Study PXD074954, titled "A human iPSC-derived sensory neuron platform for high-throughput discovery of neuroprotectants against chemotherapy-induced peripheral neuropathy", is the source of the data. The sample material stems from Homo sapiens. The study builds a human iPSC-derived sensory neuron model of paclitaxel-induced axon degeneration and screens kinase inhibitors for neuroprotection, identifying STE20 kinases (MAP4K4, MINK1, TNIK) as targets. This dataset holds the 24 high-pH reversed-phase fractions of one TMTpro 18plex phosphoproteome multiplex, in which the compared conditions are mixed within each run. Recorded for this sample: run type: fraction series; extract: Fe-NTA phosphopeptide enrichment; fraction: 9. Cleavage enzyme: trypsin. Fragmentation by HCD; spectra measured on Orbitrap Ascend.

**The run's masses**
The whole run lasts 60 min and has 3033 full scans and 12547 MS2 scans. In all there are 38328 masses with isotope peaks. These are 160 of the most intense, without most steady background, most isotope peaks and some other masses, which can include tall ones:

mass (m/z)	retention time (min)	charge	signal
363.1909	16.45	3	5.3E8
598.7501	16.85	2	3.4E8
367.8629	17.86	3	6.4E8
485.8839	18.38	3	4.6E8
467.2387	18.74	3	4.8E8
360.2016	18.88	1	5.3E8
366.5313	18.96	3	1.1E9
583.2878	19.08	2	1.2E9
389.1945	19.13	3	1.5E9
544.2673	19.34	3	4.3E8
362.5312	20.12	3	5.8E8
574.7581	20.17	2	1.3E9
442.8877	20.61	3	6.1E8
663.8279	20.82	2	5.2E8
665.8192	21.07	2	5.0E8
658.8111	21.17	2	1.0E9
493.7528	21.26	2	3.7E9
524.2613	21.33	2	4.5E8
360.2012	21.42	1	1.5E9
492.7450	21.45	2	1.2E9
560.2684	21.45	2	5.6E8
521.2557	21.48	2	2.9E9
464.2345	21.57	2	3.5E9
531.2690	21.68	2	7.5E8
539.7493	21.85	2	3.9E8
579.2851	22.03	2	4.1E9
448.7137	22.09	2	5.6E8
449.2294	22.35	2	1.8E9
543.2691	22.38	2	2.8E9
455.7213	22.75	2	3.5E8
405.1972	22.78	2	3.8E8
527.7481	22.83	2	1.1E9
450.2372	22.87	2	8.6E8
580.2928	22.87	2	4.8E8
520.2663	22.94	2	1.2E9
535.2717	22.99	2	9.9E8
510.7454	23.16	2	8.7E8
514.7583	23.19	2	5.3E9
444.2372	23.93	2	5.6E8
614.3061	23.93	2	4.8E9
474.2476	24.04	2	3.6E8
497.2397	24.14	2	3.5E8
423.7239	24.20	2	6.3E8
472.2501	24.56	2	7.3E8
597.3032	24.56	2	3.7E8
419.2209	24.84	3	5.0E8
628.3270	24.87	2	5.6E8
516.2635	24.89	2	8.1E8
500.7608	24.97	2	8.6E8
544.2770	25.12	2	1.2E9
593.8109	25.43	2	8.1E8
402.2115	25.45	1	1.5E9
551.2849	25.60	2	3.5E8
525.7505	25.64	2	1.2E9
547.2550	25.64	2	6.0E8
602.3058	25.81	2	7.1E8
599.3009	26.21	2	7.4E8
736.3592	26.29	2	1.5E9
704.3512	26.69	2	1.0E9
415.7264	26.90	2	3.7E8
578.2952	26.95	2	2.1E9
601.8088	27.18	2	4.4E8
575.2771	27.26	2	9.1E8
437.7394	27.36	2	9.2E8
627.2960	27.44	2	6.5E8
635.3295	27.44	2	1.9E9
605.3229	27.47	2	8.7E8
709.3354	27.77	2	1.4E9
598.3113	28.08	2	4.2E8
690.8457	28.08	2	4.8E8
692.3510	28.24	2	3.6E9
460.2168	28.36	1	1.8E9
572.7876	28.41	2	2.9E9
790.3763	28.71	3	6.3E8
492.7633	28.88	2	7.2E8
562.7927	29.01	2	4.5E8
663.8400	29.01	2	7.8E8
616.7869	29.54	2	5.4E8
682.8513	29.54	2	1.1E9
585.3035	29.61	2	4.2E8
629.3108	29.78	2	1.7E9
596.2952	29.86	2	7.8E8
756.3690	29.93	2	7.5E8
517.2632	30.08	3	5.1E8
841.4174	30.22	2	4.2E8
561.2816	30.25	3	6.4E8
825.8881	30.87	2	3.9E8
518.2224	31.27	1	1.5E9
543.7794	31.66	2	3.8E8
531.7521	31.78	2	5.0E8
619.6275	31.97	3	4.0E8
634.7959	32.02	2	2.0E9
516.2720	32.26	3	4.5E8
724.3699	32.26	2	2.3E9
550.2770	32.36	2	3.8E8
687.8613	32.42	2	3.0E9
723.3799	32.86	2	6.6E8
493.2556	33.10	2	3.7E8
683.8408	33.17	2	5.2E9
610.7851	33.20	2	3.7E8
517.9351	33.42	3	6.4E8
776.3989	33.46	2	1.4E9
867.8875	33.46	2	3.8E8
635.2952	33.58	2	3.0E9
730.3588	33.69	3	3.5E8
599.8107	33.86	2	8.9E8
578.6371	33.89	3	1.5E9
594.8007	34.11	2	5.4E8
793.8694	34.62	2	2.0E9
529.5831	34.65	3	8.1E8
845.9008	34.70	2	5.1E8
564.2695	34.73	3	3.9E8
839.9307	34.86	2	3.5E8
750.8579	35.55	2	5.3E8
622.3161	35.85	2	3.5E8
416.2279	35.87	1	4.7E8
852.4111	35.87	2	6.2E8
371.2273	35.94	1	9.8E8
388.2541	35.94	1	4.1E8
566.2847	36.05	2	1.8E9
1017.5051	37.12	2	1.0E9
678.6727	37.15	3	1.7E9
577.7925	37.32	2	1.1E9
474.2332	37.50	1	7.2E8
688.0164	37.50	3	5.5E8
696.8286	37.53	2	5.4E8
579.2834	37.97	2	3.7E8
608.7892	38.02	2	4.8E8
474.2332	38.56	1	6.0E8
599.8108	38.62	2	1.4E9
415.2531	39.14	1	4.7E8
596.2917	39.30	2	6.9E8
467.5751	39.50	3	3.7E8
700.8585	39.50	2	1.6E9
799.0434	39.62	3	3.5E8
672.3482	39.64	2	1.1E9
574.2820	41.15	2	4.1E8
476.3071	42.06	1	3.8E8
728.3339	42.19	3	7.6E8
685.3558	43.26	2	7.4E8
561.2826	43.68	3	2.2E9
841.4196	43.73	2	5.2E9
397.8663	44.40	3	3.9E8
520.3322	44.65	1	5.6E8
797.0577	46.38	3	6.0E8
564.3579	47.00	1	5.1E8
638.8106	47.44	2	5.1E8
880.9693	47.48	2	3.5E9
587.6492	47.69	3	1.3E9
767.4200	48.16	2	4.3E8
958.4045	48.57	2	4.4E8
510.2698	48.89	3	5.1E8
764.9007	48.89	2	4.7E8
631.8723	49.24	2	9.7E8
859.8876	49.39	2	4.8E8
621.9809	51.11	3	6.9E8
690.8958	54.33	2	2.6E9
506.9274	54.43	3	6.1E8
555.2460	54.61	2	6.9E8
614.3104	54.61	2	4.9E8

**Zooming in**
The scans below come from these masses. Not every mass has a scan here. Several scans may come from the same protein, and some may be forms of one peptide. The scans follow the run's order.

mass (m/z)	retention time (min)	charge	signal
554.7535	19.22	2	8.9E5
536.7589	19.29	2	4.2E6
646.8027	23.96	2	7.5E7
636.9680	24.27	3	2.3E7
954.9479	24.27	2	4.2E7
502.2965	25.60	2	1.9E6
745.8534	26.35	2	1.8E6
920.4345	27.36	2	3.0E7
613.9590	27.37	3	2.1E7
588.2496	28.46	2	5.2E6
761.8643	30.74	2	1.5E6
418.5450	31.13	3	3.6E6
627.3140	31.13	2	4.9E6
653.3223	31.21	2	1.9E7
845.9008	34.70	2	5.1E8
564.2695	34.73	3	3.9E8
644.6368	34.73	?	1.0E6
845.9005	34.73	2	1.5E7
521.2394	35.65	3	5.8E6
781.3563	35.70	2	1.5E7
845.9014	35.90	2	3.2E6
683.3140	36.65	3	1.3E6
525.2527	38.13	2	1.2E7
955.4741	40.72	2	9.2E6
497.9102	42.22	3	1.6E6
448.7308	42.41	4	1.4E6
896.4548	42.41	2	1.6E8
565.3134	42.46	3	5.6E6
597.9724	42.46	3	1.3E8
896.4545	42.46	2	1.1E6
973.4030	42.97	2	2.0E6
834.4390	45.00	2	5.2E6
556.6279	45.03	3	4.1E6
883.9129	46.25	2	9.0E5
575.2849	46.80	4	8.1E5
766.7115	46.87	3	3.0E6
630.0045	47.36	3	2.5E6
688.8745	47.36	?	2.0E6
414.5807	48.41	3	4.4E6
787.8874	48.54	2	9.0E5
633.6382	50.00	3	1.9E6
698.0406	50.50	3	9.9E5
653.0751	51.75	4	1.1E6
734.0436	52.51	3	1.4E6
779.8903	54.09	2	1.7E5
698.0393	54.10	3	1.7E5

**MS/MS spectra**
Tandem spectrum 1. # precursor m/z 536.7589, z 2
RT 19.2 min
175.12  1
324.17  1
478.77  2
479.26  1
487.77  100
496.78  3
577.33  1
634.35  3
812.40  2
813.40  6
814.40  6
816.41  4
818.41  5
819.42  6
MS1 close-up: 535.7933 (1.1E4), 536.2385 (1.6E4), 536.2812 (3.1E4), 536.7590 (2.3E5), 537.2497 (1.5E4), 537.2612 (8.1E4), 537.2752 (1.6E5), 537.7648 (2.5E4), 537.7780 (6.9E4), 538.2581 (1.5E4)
Peptide: (tmtpro)-SAGGGPS(ph)R, probability 90%
Marked peaks: 175.12 (y(1)); 487.77 (prec-H3PO4²⁺); 577.33 (b(4)); 634.35 (b(5))

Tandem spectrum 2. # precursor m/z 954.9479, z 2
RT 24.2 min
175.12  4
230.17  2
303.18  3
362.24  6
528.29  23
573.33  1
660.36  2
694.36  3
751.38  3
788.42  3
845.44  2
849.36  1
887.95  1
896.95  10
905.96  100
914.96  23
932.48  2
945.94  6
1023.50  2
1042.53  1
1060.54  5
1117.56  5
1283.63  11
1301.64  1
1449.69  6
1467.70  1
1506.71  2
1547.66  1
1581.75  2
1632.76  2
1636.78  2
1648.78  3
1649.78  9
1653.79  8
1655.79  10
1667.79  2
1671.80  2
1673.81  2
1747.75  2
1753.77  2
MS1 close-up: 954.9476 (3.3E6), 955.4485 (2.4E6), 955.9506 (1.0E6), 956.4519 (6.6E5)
Peptide: (tmtpro)-GPGGSQGSQGPS(ph)PQGAR, probability 99%
Marked peaks: 175.12 (y(1)); 303.18 (y(3)); 362.24 (b(1)); 528.29 (y(5)); 573.33 (b(4)); 660.36 (b(5)); 694.36 (y(7)-H3PO4); 751.38 (y(8)-H3PO4); 788.42 (b(6)); 845.44 (b(7)); 849.36 (y(8)); 905.96 (prec-H3PO4²⁺); 932.48 (b(8)); 945.94 (prec-H2O²⁺); 1023.50 (y(11)-H3PO4); 1042.53 (b(9)-H2O); 1060.54 (b(9)); 1117.56 (b(10)); 1283.63 (b(12)-H3PO4); 1449.69 (y(16)-H3PO4); 1547.66 (y(16))

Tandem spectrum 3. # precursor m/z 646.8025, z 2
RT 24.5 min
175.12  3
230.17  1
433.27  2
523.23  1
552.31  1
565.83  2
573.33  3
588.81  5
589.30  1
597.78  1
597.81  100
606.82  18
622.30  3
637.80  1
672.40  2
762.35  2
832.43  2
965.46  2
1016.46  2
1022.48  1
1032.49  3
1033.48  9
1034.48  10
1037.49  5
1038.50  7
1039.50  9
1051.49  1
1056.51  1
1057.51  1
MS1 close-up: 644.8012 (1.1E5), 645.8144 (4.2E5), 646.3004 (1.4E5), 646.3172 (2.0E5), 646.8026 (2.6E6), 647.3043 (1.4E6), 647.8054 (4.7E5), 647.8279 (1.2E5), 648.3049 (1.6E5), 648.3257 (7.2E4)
Peptide: (tmtpro)-QAS(ph)VC(cam)STR, probability 99%
Marked peaks: 175.12 (y(1)); 433.27 (b(1)); 523.23 (y(4)); 573.33 (b(3)-H3PO4); 597.81 (prec-H3PO4²⁺); 622.30 (y(5)); 637.80 (prec-H2O²⁺); 672.40 (b(4)-H3PO4); 762.35 (y(7)-H3PO4); 832.43 (b(5)-H3PO4)

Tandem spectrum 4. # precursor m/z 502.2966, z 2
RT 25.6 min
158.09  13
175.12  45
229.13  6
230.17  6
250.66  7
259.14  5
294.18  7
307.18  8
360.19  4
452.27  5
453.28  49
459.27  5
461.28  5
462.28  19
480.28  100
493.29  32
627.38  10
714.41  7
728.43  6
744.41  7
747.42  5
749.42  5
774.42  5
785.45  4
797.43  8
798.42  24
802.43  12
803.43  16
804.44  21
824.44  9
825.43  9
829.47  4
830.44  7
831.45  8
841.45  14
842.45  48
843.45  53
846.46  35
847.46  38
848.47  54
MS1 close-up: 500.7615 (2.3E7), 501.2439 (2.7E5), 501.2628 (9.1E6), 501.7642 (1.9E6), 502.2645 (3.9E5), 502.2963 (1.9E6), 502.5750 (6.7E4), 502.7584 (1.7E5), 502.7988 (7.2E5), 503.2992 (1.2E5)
Peptide: unassigned

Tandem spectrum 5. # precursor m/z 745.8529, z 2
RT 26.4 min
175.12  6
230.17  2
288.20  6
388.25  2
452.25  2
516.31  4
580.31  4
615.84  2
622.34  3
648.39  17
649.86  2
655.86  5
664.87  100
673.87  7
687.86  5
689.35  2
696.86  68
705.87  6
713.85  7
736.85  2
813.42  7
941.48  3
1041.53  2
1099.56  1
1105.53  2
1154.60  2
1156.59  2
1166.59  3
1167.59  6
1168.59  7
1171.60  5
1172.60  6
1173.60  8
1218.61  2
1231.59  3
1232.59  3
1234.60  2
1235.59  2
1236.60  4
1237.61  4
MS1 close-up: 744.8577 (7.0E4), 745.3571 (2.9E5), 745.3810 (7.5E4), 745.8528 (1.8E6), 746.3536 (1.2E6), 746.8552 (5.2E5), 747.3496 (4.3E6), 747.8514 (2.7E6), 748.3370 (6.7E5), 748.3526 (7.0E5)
Peptide: (tmtpro)-M(ox)QPQSSGS(ph)LR, probability 40% or (tmtpro)-M(ox)QPQS(ph)SGSLR, probability 25% or (tmtpro)-M(ox)QPQSS(ph)GSLR, probability 25%
The doubt is over which residue is modified.
Marked peaks, taking the likeliest candidate: 175.12 (y(1)); 288.20 (y(2)); 452.25 (b(1)); 516.31 (b(2)-CH4SO); 580.31 (b(2)); 696.86 (prec-H3PO4²⁺); 713.85 (prec-CH4SO²⁺); 736.85 (prec-H2O²⁺); 813.42 (y(8)-H3PO4); 941.48 (y(9)-H3PO4); 1105.53 (b(8)-H3PO4); 1218.61 (b(9)-H3PO4)

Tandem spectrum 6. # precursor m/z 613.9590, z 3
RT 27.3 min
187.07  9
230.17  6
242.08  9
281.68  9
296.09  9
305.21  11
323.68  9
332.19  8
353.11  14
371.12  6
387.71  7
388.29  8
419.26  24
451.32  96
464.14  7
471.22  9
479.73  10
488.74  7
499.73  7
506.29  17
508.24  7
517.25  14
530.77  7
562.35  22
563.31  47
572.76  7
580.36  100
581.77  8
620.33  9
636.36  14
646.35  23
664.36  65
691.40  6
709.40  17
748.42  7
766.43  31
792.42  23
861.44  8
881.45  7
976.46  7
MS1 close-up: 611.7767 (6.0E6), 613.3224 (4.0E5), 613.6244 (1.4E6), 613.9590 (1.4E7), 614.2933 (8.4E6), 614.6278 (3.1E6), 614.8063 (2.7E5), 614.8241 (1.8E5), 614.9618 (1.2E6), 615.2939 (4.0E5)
Peptide: (tmtpro)-NSGTQS(ph)DGEEK(tmtpro), probability 98%
Marked peaks: 187.07 (internal GE); 281.68 (y(2)-H2O²⁺); 305.21 (cleaved tag); 419.26 (b(1)); 451.32 (y(1)); 506.29 (b(2)); 562.35 (y(2)-H2O); 563.31 (b(3)); 580.36 (y(2)); 636.36 (a(4)); 646.35 (b(4)-H2O); 664.36 (b(4)); 691.40 (y(3)-H2O); 709.40 (y(3)); 748.42 (y(4)-H2O); 766.43 (y(4)); 792.42 (b(5)); 861.44 (b(6)-H3PO4); 881.45 (y(5)); 976.46 (b(7)-H3PO4)

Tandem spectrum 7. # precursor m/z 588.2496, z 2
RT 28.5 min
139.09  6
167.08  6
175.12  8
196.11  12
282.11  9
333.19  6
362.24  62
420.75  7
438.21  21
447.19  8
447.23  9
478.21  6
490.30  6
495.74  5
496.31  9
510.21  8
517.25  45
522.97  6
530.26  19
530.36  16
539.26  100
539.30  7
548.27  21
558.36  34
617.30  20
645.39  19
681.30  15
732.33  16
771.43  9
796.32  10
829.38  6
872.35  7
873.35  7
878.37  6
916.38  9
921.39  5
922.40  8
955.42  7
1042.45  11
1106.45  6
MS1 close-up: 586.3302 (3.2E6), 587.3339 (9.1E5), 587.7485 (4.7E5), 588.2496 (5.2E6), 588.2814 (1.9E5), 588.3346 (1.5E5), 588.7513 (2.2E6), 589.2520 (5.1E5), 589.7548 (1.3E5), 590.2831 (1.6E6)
Peptide: no reliable match

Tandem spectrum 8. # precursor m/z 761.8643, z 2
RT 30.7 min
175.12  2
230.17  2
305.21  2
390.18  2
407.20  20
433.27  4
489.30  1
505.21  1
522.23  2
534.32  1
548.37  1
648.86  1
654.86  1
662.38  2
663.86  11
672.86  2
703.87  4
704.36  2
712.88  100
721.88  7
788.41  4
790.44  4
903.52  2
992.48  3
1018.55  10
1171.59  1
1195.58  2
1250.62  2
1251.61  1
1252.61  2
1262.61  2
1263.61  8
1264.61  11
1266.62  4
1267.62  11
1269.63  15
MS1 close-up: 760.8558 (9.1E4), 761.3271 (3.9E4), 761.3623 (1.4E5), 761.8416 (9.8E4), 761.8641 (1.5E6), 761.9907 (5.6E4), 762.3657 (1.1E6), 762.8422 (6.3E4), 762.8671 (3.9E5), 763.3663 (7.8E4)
Peptide: (tmtpro)-QTQQIDYS(ph)R, probability 99%
Marked peaks: 175.12 (y(1)); 305.21 (cleaved tag); 407.20 (y(3)-H3PO4); 433.27 (b(1)); 522.23 (y(4)-H3PO4); 534.32 (b(2)); 662.38 (b(3)); 712.88 (prec-H3PO4²⁺); 790.44 (b(4)); 903.52 (b(5)); 992.48 (y(8)-H3PO4); 1018.55 (b(6)); 1250.62 (b(8)-H3PO4)

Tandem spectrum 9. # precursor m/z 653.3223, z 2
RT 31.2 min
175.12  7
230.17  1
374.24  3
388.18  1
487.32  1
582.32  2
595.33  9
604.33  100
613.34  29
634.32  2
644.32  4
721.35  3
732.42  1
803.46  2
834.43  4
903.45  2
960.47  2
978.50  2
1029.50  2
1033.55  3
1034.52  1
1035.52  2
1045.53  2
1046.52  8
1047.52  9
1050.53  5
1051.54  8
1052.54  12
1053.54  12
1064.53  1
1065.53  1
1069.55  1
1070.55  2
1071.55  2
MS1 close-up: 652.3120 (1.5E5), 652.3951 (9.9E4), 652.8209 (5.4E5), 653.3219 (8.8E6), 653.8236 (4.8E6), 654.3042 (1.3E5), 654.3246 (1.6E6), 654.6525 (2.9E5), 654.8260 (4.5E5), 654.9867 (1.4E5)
Peptide: (tmtpro)-S(ph)LSGTATER, probability 99%
Marked peaks: 175.12 (y(1)); 388.18 (y(3)-NH3); 487.32 (b(2)-H3PO4); 604.33 (prec-H3PO4²⁺); 634.32 (y(6)); 644.32 (prec-H2O²⁺); 721.35 (y(7)); 732.42 (b(5)-H3PO4); 803.46 (b(6)-H3PO4); 834.43 (y(8)); 1033.55 (b(8)-H3PO4)

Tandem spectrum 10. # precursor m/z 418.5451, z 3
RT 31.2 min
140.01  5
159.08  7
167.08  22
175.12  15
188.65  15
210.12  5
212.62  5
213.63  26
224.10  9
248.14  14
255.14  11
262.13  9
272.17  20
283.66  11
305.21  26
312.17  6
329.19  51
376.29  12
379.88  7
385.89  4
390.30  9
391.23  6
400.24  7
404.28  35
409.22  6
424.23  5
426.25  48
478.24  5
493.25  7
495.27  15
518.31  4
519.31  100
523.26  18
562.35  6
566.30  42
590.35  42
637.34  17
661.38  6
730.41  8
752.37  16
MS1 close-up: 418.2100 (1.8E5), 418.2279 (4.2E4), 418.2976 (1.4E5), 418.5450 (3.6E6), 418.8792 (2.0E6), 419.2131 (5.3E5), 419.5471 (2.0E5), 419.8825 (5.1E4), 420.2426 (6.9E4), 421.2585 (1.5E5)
Peptide: (tmtpro)-VDAAS(ph)PGPR, probability 99%
Marked peaks: 175.12 (y(1)); 213.63 (y(4)²⁺); 248.14 (y(5)-H3PO4²⁺); 255.14 (y(2)-NH3); 272.17 (y(2)); 283.66 (y(6)-H3PO4²⁺); 305.21 (cleaved tag); 312.17 (y(3)-NH3); 329.19 (y(3)); 376.29 (a(1)); 385.89 (prec-H3PO4³⁺); 404.28 (b(1)); 409.22 (y(4)-NH3); 426.25 (y(4)); 495.27 (y(5)-H3PO4); 519.31 (b(2)); 562.35 (a(3)); 566.30 (y(6)-H3PO4); 590.35 (b(3)); 637.34 (y(7)-H3PO4); 661.38 (b(4)); 730.41 (b(5)-H3PO4); 752.37 (y(8)-H3PO4)

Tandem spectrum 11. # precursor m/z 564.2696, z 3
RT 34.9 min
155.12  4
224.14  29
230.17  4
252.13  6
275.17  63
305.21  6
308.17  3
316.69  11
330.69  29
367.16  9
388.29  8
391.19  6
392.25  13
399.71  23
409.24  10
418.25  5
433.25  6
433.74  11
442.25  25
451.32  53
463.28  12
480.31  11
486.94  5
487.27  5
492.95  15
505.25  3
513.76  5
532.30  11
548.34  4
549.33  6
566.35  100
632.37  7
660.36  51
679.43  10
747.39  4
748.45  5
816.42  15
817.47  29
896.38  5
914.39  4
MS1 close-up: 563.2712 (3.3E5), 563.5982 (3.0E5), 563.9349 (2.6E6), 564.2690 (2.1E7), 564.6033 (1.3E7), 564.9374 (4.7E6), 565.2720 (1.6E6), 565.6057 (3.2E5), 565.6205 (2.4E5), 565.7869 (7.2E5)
Peptide: (tmtpro)-SAS(ph)QSS(ph)LDK(tmtpro), probability 95%
Marked peaks: 305.21 (cleaved tag); 392.25 (b(1)); 418.25 (y(5)-H3PO4²⁺); 451.32 (y(1)); 463.28 (b(2)); 532.30 (b(3)-H3PO4); 548.34 (y(2)-H2O); 566.35 (y(2)); 660.36 (b(4)-H3PO4); 679.43 (y(3)); 747.39 (b(5)-H3PO4); 748.45 (y(4)-H3PO4); 914.39 (b(6)-H3PO4)

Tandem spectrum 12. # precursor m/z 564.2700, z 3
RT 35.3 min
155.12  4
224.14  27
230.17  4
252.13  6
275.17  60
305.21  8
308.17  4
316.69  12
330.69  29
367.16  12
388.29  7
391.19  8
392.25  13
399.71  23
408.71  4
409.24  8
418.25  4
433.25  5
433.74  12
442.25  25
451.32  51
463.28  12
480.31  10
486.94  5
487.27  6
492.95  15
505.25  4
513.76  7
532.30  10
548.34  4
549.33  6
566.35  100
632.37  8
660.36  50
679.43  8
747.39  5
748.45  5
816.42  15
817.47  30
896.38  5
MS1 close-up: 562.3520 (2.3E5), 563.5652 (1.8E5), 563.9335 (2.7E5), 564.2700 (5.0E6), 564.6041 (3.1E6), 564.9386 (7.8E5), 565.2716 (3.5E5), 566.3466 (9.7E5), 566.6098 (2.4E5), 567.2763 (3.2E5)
Same precursor as scan 11 and at about the same time. Recurring here: that scan's b(1), b(2), y(1), y(2) and y(3).
Peptide: (tmtpro)-SAS(ph)QSS(ph)LDK(tmtpro), probability 98%
Marked peaks: 305.21 (cleaved tag); 392.25 (b(1)); 418.25 (y(5)-H3PO4²⁺); 451.32 (y(1)); 463.28 (b(2)); 532.30 (b(3)-H3PO4); 548.34 (y(2)-H2O); 566.35 (y(2)); 660.36 (b(4)-H3PO4); 679.43 (y(3)); 747.39 (b(5)-H3PO4); 748.45 (y(4)-H3PO4)

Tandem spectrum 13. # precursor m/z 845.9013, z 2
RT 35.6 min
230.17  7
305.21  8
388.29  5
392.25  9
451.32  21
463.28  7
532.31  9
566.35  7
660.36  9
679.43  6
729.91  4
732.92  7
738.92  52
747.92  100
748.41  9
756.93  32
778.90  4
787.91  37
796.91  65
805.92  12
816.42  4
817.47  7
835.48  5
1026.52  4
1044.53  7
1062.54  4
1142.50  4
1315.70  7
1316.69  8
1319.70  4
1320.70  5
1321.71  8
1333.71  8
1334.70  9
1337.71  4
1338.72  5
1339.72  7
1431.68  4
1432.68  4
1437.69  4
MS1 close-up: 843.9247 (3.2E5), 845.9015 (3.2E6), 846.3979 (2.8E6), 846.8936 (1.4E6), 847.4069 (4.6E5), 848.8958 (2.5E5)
The same neutral mass as scan 12, at another charge and at about the same time. Shared peaks include that scan's b(1), b(2), y(1), y(2) and y(3).
Peptide: (tmtpro)-SAS(ph)QSS(ph)LDK(tmtpro), probability 50% or (tmtpro)-SAS(ph)QS(ph)SLDK(tmtpro), probability 45%
The doubt is over which residue is modified.
Marked peaks, taking the likeliest candidate: 305.21 (cleaved tag); 392.25 (b(1)); 451.32 (y(1)); 463.28 (b(2)); 532.31 (b(3)-H3PO4); 566.35 (y(2)); 660.36 (b(4)-H3PO4); 679.43 (y(3)); 796.91 (prec-H3PO4²⁺); 835.48 (y(5)-H3PO4); 1142.50 (b(8)-H3PO4)

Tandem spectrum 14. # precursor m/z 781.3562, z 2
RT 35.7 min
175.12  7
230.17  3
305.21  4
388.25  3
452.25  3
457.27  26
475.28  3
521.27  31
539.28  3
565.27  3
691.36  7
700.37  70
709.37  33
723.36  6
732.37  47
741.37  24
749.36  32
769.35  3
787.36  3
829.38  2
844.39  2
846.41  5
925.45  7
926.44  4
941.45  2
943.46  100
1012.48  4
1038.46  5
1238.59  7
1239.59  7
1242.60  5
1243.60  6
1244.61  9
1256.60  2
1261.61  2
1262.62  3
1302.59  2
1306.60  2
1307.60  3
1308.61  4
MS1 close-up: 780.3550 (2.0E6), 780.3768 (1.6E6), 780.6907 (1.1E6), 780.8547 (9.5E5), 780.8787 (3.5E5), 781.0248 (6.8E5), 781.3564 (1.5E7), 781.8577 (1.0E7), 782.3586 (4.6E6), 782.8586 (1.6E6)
Peptide: (tmtpro)-M(ox)S(ph)PPPSGFGER, probability 99%
Marked peaks: 175.12 (y(1)); 305.21 (cleaved tag); 452.25 (b(1)); 521.27 (b(2)-H3PO4); 565.27 (y(5)); 732.37 (prec-H3PO4²⁺); 749.36 (y(7)); 829.38 (y(8)-NH3); 846.41 (y(8)); 925.45 (y(9)-H2O); 926.44 (y(9)-NH3); 943.46 (y(9)); 1012.48 (y(10)-H3PO4)

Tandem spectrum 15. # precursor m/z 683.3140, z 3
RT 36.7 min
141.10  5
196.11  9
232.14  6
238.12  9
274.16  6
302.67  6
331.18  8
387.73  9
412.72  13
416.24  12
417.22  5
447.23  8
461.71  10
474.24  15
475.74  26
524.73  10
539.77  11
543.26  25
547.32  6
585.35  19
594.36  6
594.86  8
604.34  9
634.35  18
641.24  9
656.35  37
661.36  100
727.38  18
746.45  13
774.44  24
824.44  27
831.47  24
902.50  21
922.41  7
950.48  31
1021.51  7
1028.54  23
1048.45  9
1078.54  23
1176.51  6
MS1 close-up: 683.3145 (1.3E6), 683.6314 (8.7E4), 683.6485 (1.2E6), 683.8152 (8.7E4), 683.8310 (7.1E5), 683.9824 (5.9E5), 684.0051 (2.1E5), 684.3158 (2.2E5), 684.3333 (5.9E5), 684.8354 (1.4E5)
Peptide: (tmtpro)-AGGGGGLGAGS(ph)PALS(ph)GGQGR, probability 99%
Marked peaks: 232.14 (y(2)); 412.72 (y(9)-H3PO4²⁺); 417.22 (y(4)); 461.71 (y(9)²⁺); 474.24 (y(5)); 524.73 (y(11)-H3PO4²⁺); 543.26 (y(6)-H3PO4); 547.32 (b(4)); 604.34 (b(5)); 641.24 (y(6)); 656.35 (y(7)-H3PO4); 661.36 (b(6)); 727.38 (y(8)-H3PO4); 746.45 (a(7)); 774.44 (b(7)); 824.44 (y(9)-H3PO4); 831.47 (b(8)); 902.50 (b(9)); 922.41 (y(9)); 1028.54 (b(11)-H3PO4); 1048.45 (y(11)-H3PO4); 1176.51 (y(13)-H3PO4)

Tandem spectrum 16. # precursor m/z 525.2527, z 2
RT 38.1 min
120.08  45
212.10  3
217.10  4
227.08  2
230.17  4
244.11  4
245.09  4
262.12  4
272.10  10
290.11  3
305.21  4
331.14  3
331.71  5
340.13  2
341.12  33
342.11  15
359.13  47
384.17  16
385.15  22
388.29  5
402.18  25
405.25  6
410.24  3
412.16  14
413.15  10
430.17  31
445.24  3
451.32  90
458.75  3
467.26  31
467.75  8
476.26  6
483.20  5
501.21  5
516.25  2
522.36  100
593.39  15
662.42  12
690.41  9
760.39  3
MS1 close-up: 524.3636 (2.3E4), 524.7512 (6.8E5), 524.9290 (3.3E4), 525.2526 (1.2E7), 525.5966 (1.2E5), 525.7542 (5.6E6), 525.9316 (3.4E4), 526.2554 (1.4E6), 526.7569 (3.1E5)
Peptide: unassigned

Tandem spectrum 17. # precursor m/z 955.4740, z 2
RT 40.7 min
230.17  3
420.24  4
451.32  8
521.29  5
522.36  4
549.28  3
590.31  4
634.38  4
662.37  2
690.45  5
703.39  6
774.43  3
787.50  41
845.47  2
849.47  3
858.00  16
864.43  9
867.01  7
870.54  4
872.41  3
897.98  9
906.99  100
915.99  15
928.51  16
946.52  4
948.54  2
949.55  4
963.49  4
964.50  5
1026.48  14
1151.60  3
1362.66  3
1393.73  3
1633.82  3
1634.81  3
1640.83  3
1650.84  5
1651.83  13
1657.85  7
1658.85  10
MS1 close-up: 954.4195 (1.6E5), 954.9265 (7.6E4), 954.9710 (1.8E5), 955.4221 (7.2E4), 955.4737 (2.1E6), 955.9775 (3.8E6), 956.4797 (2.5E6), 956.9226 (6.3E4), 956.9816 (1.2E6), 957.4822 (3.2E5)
Peptide: (tmtpro)-DELSDVSQGGS(ph)K(tmtpro), probability 75% or (tmtpro)-DELSDVS(ph)QGGSK(tmtpro), probability 15%
The doubt is over which residue is modified.
Marked peaks, taking the likeliest candidate: 420.24 (b(1)); 451.32 (y(1)); 521.29 (a(2)); 549.28 (b(2)); 662.37 (b(3)); 849.47 (y(6)-H3PO4); 864.43 (b(5)); 948.54 (y(7)-H3PO4); 963.49 (b(6))

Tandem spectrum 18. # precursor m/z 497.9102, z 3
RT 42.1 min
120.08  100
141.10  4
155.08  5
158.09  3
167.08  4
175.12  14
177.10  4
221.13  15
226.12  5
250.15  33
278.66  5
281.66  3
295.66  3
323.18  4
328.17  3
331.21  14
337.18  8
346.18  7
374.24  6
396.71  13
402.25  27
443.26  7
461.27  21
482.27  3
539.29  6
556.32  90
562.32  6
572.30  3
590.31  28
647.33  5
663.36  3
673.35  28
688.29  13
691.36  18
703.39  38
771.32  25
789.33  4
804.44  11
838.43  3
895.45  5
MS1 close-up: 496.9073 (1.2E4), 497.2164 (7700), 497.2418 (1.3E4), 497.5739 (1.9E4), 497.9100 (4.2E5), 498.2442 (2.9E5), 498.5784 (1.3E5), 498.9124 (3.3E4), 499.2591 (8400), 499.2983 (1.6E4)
Peptide: (tmtpro)-S(ph)SETFGPAGVR, probability 75% or (tmtpro)-SS(ph)ETFGPAGVR, probability 20%
The doubt is over which residue is modified.
Marked peaks, taking the likeliest candidate: 120.08 (immonium F); 155.08 (internal GP); 158.09 (y(1)-NH3); 175.12 (y(1)); 226.12 (internal GPA); 250.15 (y(5)²⁺); 278.66 (y(6)²⁺); 331.21 (y(3)); 402.25 (y(4)); 461.27 (b(2)-H3PO4); 482.27 (y(5)-NH3); 539.29 (y(6)-NH3); 556.32 (y(6)); 590.31 (b(3)-H3PO4); 688.29 (b(3)); 691.36 (b(4)-H3PO4); 703.39 (y(7)); 771.32 (b(4)-H2O); 789.33 (b(4)); 804.44 (y(8)); 838.43 (b(5)-H3PO4); 895.45 (b(6)-H3PO4)

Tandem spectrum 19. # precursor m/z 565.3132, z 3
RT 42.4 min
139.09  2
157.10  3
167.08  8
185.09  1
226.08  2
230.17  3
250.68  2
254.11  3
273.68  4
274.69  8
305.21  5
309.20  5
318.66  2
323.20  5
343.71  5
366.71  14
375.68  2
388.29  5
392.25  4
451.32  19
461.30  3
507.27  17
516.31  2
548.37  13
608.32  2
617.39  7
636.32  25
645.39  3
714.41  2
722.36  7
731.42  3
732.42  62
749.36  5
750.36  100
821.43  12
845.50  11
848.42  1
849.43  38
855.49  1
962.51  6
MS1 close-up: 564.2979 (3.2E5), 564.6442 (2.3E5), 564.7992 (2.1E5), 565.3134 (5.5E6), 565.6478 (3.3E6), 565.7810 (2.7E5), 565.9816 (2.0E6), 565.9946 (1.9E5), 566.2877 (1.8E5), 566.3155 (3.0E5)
Peptide: (tmtpro)-SDENVLDS(-h2o)PK(tmtpro), probability 90%
Marked peaks: 139.09 (internal S(-h2o)P-CO); 167.08 (internal S(-h2o)P); 274.69 (y(2)²⁺); 305.21 (cleaved tag); 309.20 (y(3)²⁺); 366.71 (y(4)²⁺); 392.25 (b(1)); 451.32 (y(1)); 507.27 (b(2)); 548.37 (y(2)); 608.32 (a(3)); 617.39 (y(3)); 636.32 (b(3)); 714.41 (y(4)-H2O); 722.36 (a(4)); 732.42 (y(4)); 750.36 (b(4)); 821.43 (a(5)); 845.50 (y(5)); 849.43 (b(5)); 962.51 (b(6))

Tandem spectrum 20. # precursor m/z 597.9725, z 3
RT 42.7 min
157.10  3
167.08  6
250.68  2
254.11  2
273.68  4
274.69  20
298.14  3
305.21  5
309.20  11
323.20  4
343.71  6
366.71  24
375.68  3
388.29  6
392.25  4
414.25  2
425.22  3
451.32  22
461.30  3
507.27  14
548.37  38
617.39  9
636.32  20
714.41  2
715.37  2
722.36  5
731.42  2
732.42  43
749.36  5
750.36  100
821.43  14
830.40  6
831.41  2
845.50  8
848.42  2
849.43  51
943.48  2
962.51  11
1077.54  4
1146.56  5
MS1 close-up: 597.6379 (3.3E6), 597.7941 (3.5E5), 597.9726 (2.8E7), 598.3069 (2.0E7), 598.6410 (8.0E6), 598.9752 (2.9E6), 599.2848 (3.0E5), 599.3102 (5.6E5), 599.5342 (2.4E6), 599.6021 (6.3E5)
Compared with scan 19, this peptide measures about 97.98 Da heavier. Recurring here: that scan's b(2), b(3), b(4), b(5), b(6), y(1), y(2) and y(2)²⁺. Moved by the same mass: that scan's y(3) to 715.37, y(4) to 830.40, y(5) to 943.48.
Peptide: (tmtpro)-SDENVLDS(ph)PK(tmtpro), probability 99%
Marked peaks: 274.69 (y(2)²⁺); 305.21 (cleaved tag); 309.20 (y(3)-H3PO4²⁺); 366.71 (y(4)-H3PO4²⁺); 392.25 (b(1)); 451.32 (y(1)); 507.27 (b(2)); 548.37 (y(2)); 617.39 (y(3)-H3PO4); 636.32 (b(3)); 715.37 (y(3)); 722.36 (a(4)); 732.42 (y(4)-H3PO4); 750.36 (b(4)); 821.43 (a(5)); 830.40 (y(4)); 831.41 (b(5)-H2O); 845.50 (y(5)-H3PO4); 849.43 (b(5)); 943.48 (y(5)); 962.51 (b(6)); 1077.54 (b(7)); 1146.56 (b(8)-H3PO4)

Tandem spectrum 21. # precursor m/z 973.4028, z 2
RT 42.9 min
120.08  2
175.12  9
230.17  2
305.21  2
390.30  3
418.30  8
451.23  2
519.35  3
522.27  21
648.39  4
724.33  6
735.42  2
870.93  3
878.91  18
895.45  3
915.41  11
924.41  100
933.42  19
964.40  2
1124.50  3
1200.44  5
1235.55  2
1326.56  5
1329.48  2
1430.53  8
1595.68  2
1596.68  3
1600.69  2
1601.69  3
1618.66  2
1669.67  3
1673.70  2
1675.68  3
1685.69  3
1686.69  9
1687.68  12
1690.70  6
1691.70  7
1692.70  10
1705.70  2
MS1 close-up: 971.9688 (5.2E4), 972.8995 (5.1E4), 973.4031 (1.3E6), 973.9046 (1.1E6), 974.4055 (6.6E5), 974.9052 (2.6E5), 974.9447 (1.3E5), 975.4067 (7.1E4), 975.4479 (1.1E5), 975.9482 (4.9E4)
Peptide: (tmtpro)-LTESC(cam)C(cam)S(ph)SDAFER, probability 98%
Marked peaks: 120.08 (immonium F); 175.12 (y(1)); 305.21 (cleaved tag); 390.30 (a(1)); 418.30 (b(1)); 451.23 (y(3)); 519.35 (b(2)); 522.27 (y(4)); 648.39 (b(3)); 724.33 (y(6)); 735.42 (b(4)); 895.45 (b(5)); 924.41 (prec-H3PO4²⁺); 964.40 (prec-H2O²⁺); 1124.50 (b(7)-H3PO4); 1200.44 (y(10)-H3PO4); 1326.56 (b(9)-H3PO4); 1329.48 (y(11)-H3PO4); 1430.53 (y(12)-H3PO4); 1673.70 (b(12)-H3PO4)

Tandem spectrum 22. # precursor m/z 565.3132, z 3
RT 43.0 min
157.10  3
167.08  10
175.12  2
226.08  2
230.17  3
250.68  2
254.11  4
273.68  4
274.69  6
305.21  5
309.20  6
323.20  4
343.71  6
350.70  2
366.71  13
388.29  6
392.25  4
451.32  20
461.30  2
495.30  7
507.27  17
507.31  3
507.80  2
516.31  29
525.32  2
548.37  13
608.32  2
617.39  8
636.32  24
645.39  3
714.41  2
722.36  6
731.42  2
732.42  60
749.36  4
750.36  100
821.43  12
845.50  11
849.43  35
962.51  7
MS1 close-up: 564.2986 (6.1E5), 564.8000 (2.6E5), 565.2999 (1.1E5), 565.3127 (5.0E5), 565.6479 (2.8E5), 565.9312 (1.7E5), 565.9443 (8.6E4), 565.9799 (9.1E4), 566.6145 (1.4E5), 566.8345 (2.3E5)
Same precursor as scan 19. Recurring here: that scan's y(1), y(2), y(2)²⁺, y(3), y(3)²⁺, y(4), y(4)²⁺ and y(5).
Peptide: (tmtpro)-SDENVLDS(-h2o)PK(tmtpro), probability 90%
Marked peaks: 167.08 (internal S(-h2o)P); 274.69 (y(2)²⁺); 305.21 (cleaved tag); 309.20 (y(3)²⁺); 366.71 (y(4)²⁺); 392.25 (b(1)); 451.32 (y(1)); 507.27 (b(2)); 548.37 (y(2)); 608.32 (a(3)); 617.39 (y(3)); 636.32 (b(3)); 714.41 (y(4)-H2O); 722.36 (a(4)); 732.42 (y(4)); 750.36 (b(4)); 821.43 (a(5)); 845.50 (y(5)); 849.43 (b(5)); 962.51 (b(6))

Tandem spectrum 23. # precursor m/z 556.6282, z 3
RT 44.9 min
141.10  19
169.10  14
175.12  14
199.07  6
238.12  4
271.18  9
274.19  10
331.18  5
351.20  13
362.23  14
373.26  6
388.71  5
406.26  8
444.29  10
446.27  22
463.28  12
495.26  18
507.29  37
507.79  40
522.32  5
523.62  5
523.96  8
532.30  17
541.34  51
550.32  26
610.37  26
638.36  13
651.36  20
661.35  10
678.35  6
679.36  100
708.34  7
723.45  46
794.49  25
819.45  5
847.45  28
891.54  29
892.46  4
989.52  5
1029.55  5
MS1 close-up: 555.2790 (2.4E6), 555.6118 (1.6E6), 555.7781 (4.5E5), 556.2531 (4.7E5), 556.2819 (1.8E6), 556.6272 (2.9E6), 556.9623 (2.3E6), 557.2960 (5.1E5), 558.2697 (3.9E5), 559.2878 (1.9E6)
Peptide: (tmtpro)-TGSEPALS(ph)PAVVR, probability 99%
Marked peaks: 141.10 (internal PA-CO); 169.10 (internal PA); 175.12 (y(1)); 271.18 (y(5)²⁺); 274.19 (y(2)); 362.23 (y(7)-H3PO4²⁺); 373.26 (y(3)); 406.26 (b(1)); 444.29 (y(4)); 446.27 (y(9)-H3PO4²⁺); 463.28 (b(2)); 495.26 (y(9)²⁺); 522.32 (a(3)); 532.30 (b(3)-H2O); 541.34 (y(5)); 550.32 (b(3)); 610.37 (y(6)-H3PO4); 651.36 (a(4)); 661.35 (b(4)-H2O); 679.36 (b(4)); 708.34 (y(6)); 723.45 (y(7)-H3PO4); 794.49 (y(8)-H3PO4); 819.45 (a(6)); 847.45 (b(6)); 891.54 (y(9)-H3PO4); 892.46 (y(8)); 989.52 (y(9)); 1029.55 (b(8)-H3PO4)

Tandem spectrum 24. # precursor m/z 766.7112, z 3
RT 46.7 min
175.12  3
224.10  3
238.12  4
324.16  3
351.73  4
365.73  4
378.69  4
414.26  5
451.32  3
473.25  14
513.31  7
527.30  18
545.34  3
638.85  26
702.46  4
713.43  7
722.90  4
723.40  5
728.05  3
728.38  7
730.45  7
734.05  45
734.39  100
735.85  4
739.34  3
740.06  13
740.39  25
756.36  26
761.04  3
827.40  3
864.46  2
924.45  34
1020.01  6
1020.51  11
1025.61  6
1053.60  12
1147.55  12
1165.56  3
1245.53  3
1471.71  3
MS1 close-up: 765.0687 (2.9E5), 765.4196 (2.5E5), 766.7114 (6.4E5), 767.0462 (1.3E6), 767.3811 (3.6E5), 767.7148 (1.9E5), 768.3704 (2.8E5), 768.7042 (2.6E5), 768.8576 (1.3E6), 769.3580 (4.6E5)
Peptide: (tmtpro)-RTPAPPEPGS(ph)PAPGEGPSGR, probability 90%
Marked peaks: 175.12 (y(1)); 324.16 (internal PPE); 365.73 (b(4)²⁺); 378.69 (y(8)²⁺); 414.26 (b(5)²⁺); 473.25 (y(5)); 527.30 (b(7)²⁺); 545.34 (b(2)-NH3); 638.85 (b(10)-H3PO4²⁺); 702.46 (a(4)); 713.43 (b(4)-NH3); 722.90 (b(12)-H3PO4²⁺); 723.40 (b(12)-H3PO4²⁺ iso1); 730.45 (b(4)); 734.05 (prec-H3PO4³⁺); 734.39 (prec-H3PO4³⁺ iso1); 735.85 (y(16)-H3PO4²⁺); 739.34 (y(8)-NH3); 756.36 (y(8)); 761.04 (prec-NH3³⁺); 827.40 (y(9)); 864.46 (b(15)-H3PO4²⁺); 924.45 (y(10)); 1025.61 (a(7)); 1053.60 (b(7)); 1147.55 (y(13)-H3PO4); 1245.53 (y(13))

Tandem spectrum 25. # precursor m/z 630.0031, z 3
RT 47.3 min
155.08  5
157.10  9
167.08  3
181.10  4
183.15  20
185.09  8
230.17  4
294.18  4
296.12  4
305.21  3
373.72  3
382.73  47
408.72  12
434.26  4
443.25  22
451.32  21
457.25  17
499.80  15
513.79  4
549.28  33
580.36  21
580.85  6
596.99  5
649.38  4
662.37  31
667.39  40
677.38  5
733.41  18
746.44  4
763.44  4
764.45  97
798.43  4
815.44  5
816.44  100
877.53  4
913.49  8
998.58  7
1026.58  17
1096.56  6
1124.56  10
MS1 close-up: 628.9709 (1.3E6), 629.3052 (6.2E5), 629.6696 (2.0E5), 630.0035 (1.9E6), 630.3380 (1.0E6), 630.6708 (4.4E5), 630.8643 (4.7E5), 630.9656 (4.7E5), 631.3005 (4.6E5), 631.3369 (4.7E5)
Peptide: (tmtpro)-EDIAT(ph)PLPSEK(tmtpro), probability 99%
Marked peaks: 157.10 (internal PS-CO); 167.08 (internal PS-H2O); 185.09 (internal PS); 305.21 (cleaved tag); 373.72 (y(4)-H2O²⁺); 382.73 (y(4)²⁺); 434.26 (b(1)); 451.32 (y(1)); 549.28 (b(2)); 580.36 (y(2)); 649.38 (y(3)-H2O); 662.37 (b(3)); 667.39 (y(3)); 733.41 (b(4)); 746.44 (y(4)-H2O); 764.45 (y(4)); 816.44 (b(5)-H3PO4); 877.53 (y(5)); 913.49 (b(6)-H3PO4); 1026.58 (b(7)-H3PO4); 1096.56 (a(7)); 1124.56 (b(7))

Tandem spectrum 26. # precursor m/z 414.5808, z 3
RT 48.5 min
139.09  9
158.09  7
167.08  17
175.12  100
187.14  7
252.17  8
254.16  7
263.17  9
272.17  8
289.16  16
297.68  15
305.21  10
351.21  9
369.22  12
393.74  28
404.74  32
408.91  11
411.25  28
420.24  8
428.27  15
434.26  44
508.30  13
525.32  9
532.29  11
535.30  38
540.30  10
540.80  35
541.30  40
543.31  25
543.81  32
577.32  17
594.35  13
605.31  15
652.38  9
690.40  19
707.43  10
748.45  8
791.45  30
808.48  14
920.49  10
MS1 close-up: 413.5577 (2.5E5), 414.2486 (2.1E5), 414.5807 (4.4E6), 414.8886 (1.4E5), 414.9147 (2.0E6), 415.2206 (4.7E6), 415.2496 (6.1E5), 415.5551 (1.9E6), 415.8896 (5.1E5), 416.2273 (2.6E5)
Peptide: (tmtpro)-ETLS(-h2o)PPRR, probability 90%
Marked peaks: 139.09 (internal S(-h2o)P-CO); 158.09 (y(1)-NH3); 167.08 (internal S(-h2o)P); 175.12 (y(1)); 254.16 (internal PR); 263.17 (y(4)²⁺); 289.16 (y(5)-NH3²⁺); 297.68 (y(5)²⁺); 305.21 (cleaved tag); 351.21 (internal PPR); 404.74 (y(7)²⁺); 408.91 (prec-NH3³⁺); 411.25 (y(3)-NH3); 428.27 (y(3)); 434.26 (b(1)); 508.30 (y(4)-NH3); 525.32 (y(4)); 535.30 (b(2)); 577.32 (y(5)-NH3); 594.35 (y(5)); 690.40 (y(6)-NH3); 707.43 (y(6)); 791.45 (y(7)-NH3); 808.48 (y(7))

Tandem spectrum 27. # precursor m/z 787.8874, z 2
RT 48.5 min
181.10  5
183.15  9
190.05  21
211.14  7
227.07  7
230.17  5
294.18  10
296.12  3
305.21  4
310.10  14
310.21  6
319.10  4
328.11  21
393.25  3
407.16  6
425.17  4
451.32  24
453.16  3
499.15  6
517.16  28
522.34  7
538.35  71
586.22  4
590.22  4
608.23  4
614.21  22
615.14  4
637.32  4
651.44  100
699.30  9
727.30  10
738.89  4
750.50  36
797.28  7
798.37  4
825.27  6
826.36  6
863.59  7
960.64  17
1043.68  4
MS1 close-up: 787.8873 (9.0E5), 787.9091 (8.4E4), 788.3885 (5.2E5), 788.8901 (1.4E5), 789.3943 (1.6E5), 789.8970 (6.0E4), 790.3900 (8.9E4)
Peptide: (ac)-M(ox)EDT(ph)PLVISK(tmtpro), probability 99%
Marked peaks: 183.15 (internal PL-CO); 190.05 (b(1)); 211.14 (internal PL); 305.21 (cleaved tag); 310.21 (internal PLV); 319.10 (b(2)); 451.32 (y(1)); 517.16 (b(4)-H3PO4); 522.34 (y(7)-H3PO4²⁺); 538.35 (y(2)); 614.21 (b(5)-H3PO4); 615.14 (b(4)); 651.44 (y(3)); 727.30 (b(6)-H3PO4); 738.89 (prec-H3PO4²⁺); 750.50 (y(4)); 797.28 (a(6)); 825.27 (b(6)); 826.36 (b(7)-H3PO4); 863.59 (y(5)); 960.64 (y(6)); 1043.68 (y(7)-H3PO4)

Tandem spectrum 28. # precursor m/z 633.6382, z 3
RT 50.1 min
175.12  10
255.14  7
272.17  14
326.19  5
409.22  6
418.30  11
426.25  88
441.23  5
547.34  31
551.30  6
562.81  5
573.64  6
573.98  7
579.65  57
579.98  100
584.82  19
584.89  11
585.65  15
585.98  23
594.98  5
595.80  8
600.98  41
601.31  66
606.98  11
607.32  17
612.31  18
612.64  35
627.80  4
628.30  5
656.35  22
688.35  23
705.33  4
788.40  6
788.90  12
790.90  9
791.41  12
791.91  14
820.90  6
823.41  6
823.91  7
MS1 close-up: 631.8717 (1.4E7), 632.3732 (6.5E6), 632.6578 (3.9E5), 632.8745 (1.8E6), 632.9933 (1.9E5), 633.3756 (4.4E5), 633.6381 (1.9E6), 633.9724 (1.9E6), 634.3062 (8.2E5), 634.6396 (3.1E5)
Peptide: (tmtpro)-LEPM(ox)ETERS(ph)PGPR, probability 98%
Marked peaks: 175.12 (y(1)); 255.14 (y(2)-NH3); 272.17 (y(2)); 326.19 (y(6)-H3PO4²⁺); 409.22 (y(4)-NH3); 418.30 (b(1)); 426.25 (y(4)); 441.23 (y(8)-H3PO4²⁺); 547.34 (b(2)); 600.98 (prec-H3PO4³⁺); 601.31 (prec-H3PO4³⁺ iso1); 612.31 (prec-CH4SO³⁺); 612.64 (prec-CH4SO³⁺ iso1); 627.80 (y(11)-H3PO4²⁺); 628.30 (y(11)-H3PO4²⁺ iso1); 688.35 (b(9)-H3PO4²⁺)

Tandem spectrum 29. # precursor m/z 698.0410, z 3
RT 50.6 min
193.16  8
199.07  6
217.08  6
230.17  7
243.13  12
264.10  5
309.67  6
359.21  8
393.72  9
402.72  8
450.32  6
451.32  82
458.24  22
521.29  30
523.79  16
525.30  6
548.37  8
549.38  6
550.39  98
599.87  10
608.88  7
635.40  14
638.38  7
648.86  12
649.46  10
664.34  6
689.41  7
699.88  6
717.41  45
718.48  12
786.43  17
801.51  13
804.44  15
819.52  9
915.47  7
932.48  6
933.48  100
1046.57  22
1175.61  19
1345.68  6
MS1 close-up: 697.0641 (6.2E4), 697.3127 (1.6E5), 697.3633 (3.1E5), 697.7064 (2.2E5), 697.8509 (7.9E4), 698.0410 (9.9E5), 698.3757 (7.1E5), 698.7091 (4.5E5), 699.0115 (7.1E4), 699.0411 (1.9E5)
Peptide: (tmtpro)-SEPVSEIETS(ph)VVK(tmtpro), probability 85% or (tmtpro)-SEPVSEIET(ph)SVVK(tmtpro), probability 15%
The doubt is over which residue is modified.
Marked peaks, taking the likeliest candidate: 199.07 (internal SE-H2O); 217.08 (internal SE); 243.13 (internal EI); 451.32 (y(1)); 521.29 (b(2)); 550.39 (y(2)); 649.46 (y(3)); 689.41 (a(4)); 717.41 (b(4)); 718.48 (y(4)-H3PO4); 804.44 (b(5)); 819.52 (y(5)-H3PO4); 915.47 (b(6)-H2O); 933.48 (b(6)); 1046.57 (b(7)); 1175.61 (b(8)); 1345.68 (b(10)-H3PO4)

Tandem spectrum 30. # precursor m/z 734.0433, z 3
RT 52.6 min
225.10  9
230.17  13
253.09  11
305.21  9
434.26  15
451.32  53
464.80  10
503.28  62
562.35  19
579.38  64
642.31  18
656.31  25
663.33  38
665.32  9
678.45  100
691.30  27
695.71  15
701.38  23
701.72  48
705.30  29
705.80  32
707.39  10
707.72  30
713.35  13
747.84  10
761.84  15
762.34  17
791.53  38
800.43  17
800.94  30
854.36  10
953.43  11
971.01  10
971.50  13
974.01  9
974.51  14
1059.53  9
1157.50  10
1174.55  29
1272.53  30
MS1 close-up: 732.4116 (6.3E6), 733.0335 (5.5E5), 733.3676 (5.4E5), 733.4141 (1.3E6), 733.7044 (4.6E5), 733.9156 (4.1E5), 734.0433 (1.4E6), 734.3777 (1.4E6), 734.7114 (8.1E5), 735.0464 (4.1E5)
Peptide: (tmtpro)-ES(ph)PSSVADDHLVQK(tmtpro), probability 98%
Marked peaks: 225.10 (internal DH-CO); 253.09 (internal DH); 305.21 (cleaved tag); 434.26 (b(1)); 451.32 (y(1)); 464.80 (y(5)²⁺); 503.28 (b(2)-H3PO4); 562.35 (y(2)-NH3); 579.38 (y(2)); 656.31 (b(10)-H3PO4²⁺); 678.45 (y(3)); 701.38 (prec-H3PO4³⁺); 701.72 (prec-H3PO4³⁺ iso1); 705.30 (b(10)²⁺); 705.80 (b(10)²⁺ iso1); 761.84 (b(11)²⁺); 762.34 (b(11)²⁺ iso1); 791.53 (y(4)); 800.43 (y(12)²⁺); 800.94 (y(12)²⁺ iso1); 854.36 (b(5)-H2O); 953.43 (b(6)-H2O); 1059.53 (b(8)-H3PO4); 1157.50 (b(8)); 1174.55 (b(9)-H3PO4); 1272.53 (b(9))

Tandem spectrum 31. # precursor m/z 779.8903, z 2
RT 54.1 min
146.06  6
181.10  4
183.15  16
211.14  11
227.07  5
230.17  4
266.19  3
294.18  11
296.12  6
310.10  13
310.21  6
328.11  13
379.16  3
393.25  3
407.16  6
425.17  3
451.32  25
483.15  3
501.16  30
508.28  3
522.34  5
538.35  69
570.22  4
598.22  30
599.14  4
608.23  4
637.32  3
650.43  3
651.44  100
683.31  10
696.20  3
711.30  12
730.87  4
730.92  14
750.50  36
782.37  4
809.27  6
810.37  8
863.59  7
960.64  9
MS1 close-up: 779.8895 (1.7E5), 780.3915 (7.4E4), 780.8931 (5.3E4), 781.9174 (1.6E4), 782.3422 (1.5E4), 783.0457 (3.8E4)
Compared with scan 27, the neutral mass is about 15.99 Da lighter. The peaks in common include that scan's y(1), y(2), y(3), y(4), y(5) and y(6). Shifted by that mass: scan 27's b(4) to 599.14, b(6) to 809.27.
Peptide: (ac)-MEDT(ph)PLVISK(tmtpro), probability 99%
Marked peaks: 146.06 (a(1)); 183.15 (internal PL-CO); 211.14 (internal PL); 310.21 (internal PLV); 451.32 (y(1)); 501.16 (b(4)-H3PO4); 522.34 (y(7)-H3PO4²⁺); 538.35 (y(2)); 598.22 (b(5)-H3PO4); 599.14 (b(4)); 651.44 (y(3)); 696.20 (b(5)); 711.30 (b(6)-H3PO4); 750.50 (y(4)); 809.27 (b(6)); 810.37 (b(7)-H3PO4); 863.59 (y(5)); 960.64 (y(6))

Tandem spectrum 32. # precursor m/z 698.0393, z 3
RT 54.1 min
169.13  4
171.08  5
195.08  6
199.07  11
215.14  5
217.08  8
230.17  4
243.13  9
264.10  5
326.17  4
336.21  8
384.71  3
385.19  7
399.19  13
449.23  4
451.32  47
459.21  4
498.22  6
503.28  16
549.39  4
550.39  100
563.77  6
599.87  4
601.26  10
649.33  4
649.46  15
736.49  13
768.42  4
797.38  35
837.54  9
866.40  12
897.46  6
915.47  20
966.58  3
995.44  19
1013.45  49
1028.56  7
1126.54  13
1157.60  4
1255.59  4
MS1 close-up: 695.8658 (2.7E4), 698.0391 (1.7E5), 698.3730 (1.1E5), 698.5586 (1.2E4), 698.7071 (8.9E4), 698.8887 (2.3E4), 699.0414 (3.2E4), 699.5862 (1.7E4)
The same precursor as scan 29, but 4 min later. A modification may sit on another residue here, which would move the fragments between the two sites. Shared peaks include that scan's y(1), y(2) and y(3).
Peptide: (tmtpro)-S(ph)EPVSEIETSVVK(tmtpro), probability 99%
Marked peaks: 199.07 (internal SE-H2O); 215.14 (internal EI-CO); 217.08 (internal SE); 243.13 (internal EI); 326.17 (internal EPV); 451.32 (y(1)); 459.21 (internal SEIE); 503.28 (b(2)-H3PO4); 550.39 (y(2)); 601.26 (b(2)); 649.46 (y(3)); 736.49 (y(4)); 797.38 (b(4)); 837.54 (y(5)); 866.40 (b(5)-H2O); 915.47 (b(6)-H3PO4); 966.58 (y(6)); 995.44 (b(6)-H2O); 1013.45 (b(6)); 1028.56 (b(7)-H3PO4); 1126.54 (b(7)); 1157.60 (b(8)-H3PO4); 1255.59 (b(8))

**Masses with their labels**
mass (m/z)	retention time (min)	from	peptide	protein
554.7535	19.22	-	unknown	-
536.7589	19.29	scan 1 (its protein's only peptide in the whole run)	(tmtpro)-SAGGGPS(ph)R	UHRF1 (rests on one peptide)
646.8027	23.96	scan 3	(tmtpro)-QAS(ph)VC(cam)STR	BLTP1
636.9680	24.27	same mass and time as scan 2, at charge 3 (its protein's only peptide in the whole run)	(tmtpro)-GPGGSQGSQGPS(ph)PQGAR	NSMCE3 (rests on one peptide)
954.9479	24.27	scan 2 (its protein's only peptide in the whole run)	(tmtpro)-GPGGSQGSQGPS(ph)PQGAR	NSMCE3 (rests on one peptide)
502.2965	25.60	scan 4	unknown	-
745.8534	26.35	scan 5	(tmtpro)-M(ox)QPQSSGS(ph)LR (site uncertain)	BLTP1
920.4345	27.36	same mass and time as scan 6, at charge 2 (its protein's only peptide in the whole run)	(tmtpro)-NSGTQS(ph)DGEEK(tmtpro)	LLGL2 (rests on one peptide)
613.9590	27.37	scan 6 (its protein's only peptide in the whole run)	(tmtpro)-NSGTQS(ph)DGEEK(tmtpro)	LLGL2 (rests on one peptide)
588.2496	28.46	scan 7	unknown	-
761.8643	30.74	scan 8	(tmtpro)-QTQQIDYS(ph)R	BLTP1
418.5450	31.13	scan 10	(tmtpro)-VDAAS(ph)PGPR	BLTP1
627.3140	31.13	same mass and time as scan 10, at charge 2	(tmtpro)-VDAAS(ph)PGPR	BLTP1
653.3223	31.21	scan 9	(tmtpro)-S(ph)LSGTATER	BLTP1
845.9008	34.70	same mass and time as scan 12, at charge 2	(tmtpro)-SAS(ph)QSS(ph)LDK(tmtpro)	SPAG9
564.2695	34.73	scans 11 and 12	(tmtpro)-SAS(ph)QSS(ph)LDK(tmtpro)	SPAG9
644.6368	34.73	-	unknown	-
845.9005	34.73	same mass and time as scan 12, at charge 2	(tmtpro)-SAS(ph)QSS(ph)LDK(tmtpro)	SPAG9
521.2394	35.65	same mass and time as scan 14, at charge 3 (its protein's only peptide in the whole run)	(tmtpro)-M(ox)S(ph)PPPSGFGER	RAVER1 (rests on one peptide)
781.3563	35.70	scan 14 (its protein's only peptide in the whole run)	(tmtpro)-M(ox)S(ph)PPPSGFGER	RAVER1 (rests on one peptide)
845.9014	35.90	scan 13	(tmtpro)-SAS(ph)QSS(ph)LDK(tmtpro) (site uncertain)	SPAG9
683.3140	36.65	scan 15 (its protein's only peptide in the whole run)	(tmtpro)-AGGGGGLGAGS(ph)PALS(ph)GGQGR	RAB12 (rests on one peptide)
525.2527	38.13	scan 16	unknown	-
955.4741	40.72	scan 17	(tmtpro)-DELSDVSQGGS(ph)K(tmtpro) (site uncertain)	SPAG9
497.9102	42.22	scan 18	(tmtpro)-S(ph)SETFGPAGVR (site uncertain)	BLTP1
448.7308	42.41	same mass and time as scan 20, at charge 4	(tmtpro)-SDENVLDS(ph)PK(tmtpro)	BLTP1
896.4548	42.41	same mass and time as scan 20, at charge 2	(tmtpro)-SDENVLDS(ph)PK(tmtpro)	BLTP1
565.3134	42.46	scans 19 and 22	(tmtpro)-SDENVLDS(-h2o)PK(tmtpro)	BLTP1
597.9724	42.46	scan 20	(tmtpro)-SDENVLDS(ph)PK(tmtpro)	BLTP1
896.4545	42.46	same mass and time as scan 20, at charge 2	(tmtpro)-SDENVLDS(ph)PK(tmtpro)	BLTP1
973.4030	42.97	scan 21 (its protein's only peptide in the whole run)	(tmtpro)-LTESC(cam)C(cam)S(ph)SDAFER	TMF1 (rests on one peptide)
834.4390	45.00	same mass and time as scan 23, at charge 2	(tmtpro)-TGSEPALS(ph)PAVVR	BCAR3
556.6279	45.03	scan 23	(tmtpro)-TGSEPALS(ph)PAVVR	BCAR3
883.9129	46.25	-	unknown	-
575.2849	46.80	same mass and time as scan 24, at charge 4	(tmtpro)-RTPAPPEPGS(ph)PAPGEGPSGR	TFPT
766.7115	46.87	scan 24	(tmtpro)-RTPAPPEPGS(ph)PAPGEGPSGR	TFPT
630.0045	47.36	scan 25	(tmtpro)-EDIAT(ph)PLPSEK(tmtpro)	BLTP1
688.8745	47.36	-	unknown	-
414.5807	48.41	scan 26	(tmtpro)-ETLS(-h2o)PPRR	TFPT
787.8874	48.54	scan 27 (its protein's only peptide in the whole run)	(ac)-M(ox)EDT(ph)PLVISK(tmtpro)	PSMG3 (rests on one peptide)
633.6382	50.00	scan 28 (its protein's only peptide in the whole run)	(tmtpro)-LEPM(ox)ETERS(ph)PGPR	ZNF263 (rests on one peptide)
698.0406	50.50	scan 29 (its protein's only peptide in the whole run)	(tmtpro)-SEPVSEIETS(ph)VVK(tmtpro) (site uncertain)	PLEKHA5 (rests on one peptide)
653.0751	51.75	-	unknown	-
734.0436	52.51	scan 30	(tmtpro)-ES(ph)PSSVADDHLVQK(tmtpro)	BLTP1
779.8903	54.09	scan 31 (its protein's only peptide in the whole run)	(ac)-MEDT(ph)PLVISK(tmtpro)	PSMG3 (rests on one peptide)
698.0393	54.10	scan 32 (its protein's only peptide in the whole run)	(tmtpro)-S(ph)EPVSEIETSVVK(tmtpro)	PLEKHA5 (rests on one peptide)

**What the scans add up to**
- Scans 3, 5, 8, 9, 10, 18, 19, 20, 22, 25 and 30: 9 peptides of Bridge-like lipid transfer protein family member 1 (BLTP1, Q2LD37). These scans cover residues 1251-1264, 1310-1317, 1348-1357, 1422-1430, 1798-1807, 2726-2736, 2939-2949, 3649-3657 and 3779-3787 of its 5005 residues.
- Scans 11, 12, 13 and 17: 2 peptides of C-Jun-amino-terminal kinase-interacting protein 4 (SPAG9, O60271). These scans cover residues 262-273 and 728-736 of its 1321 residues.
- Scans 24 and 26: 2 peptides of TCF3 fusion partner (TFPT, P0C1Z6). These scans cover residues 164-190 of its 253 residues.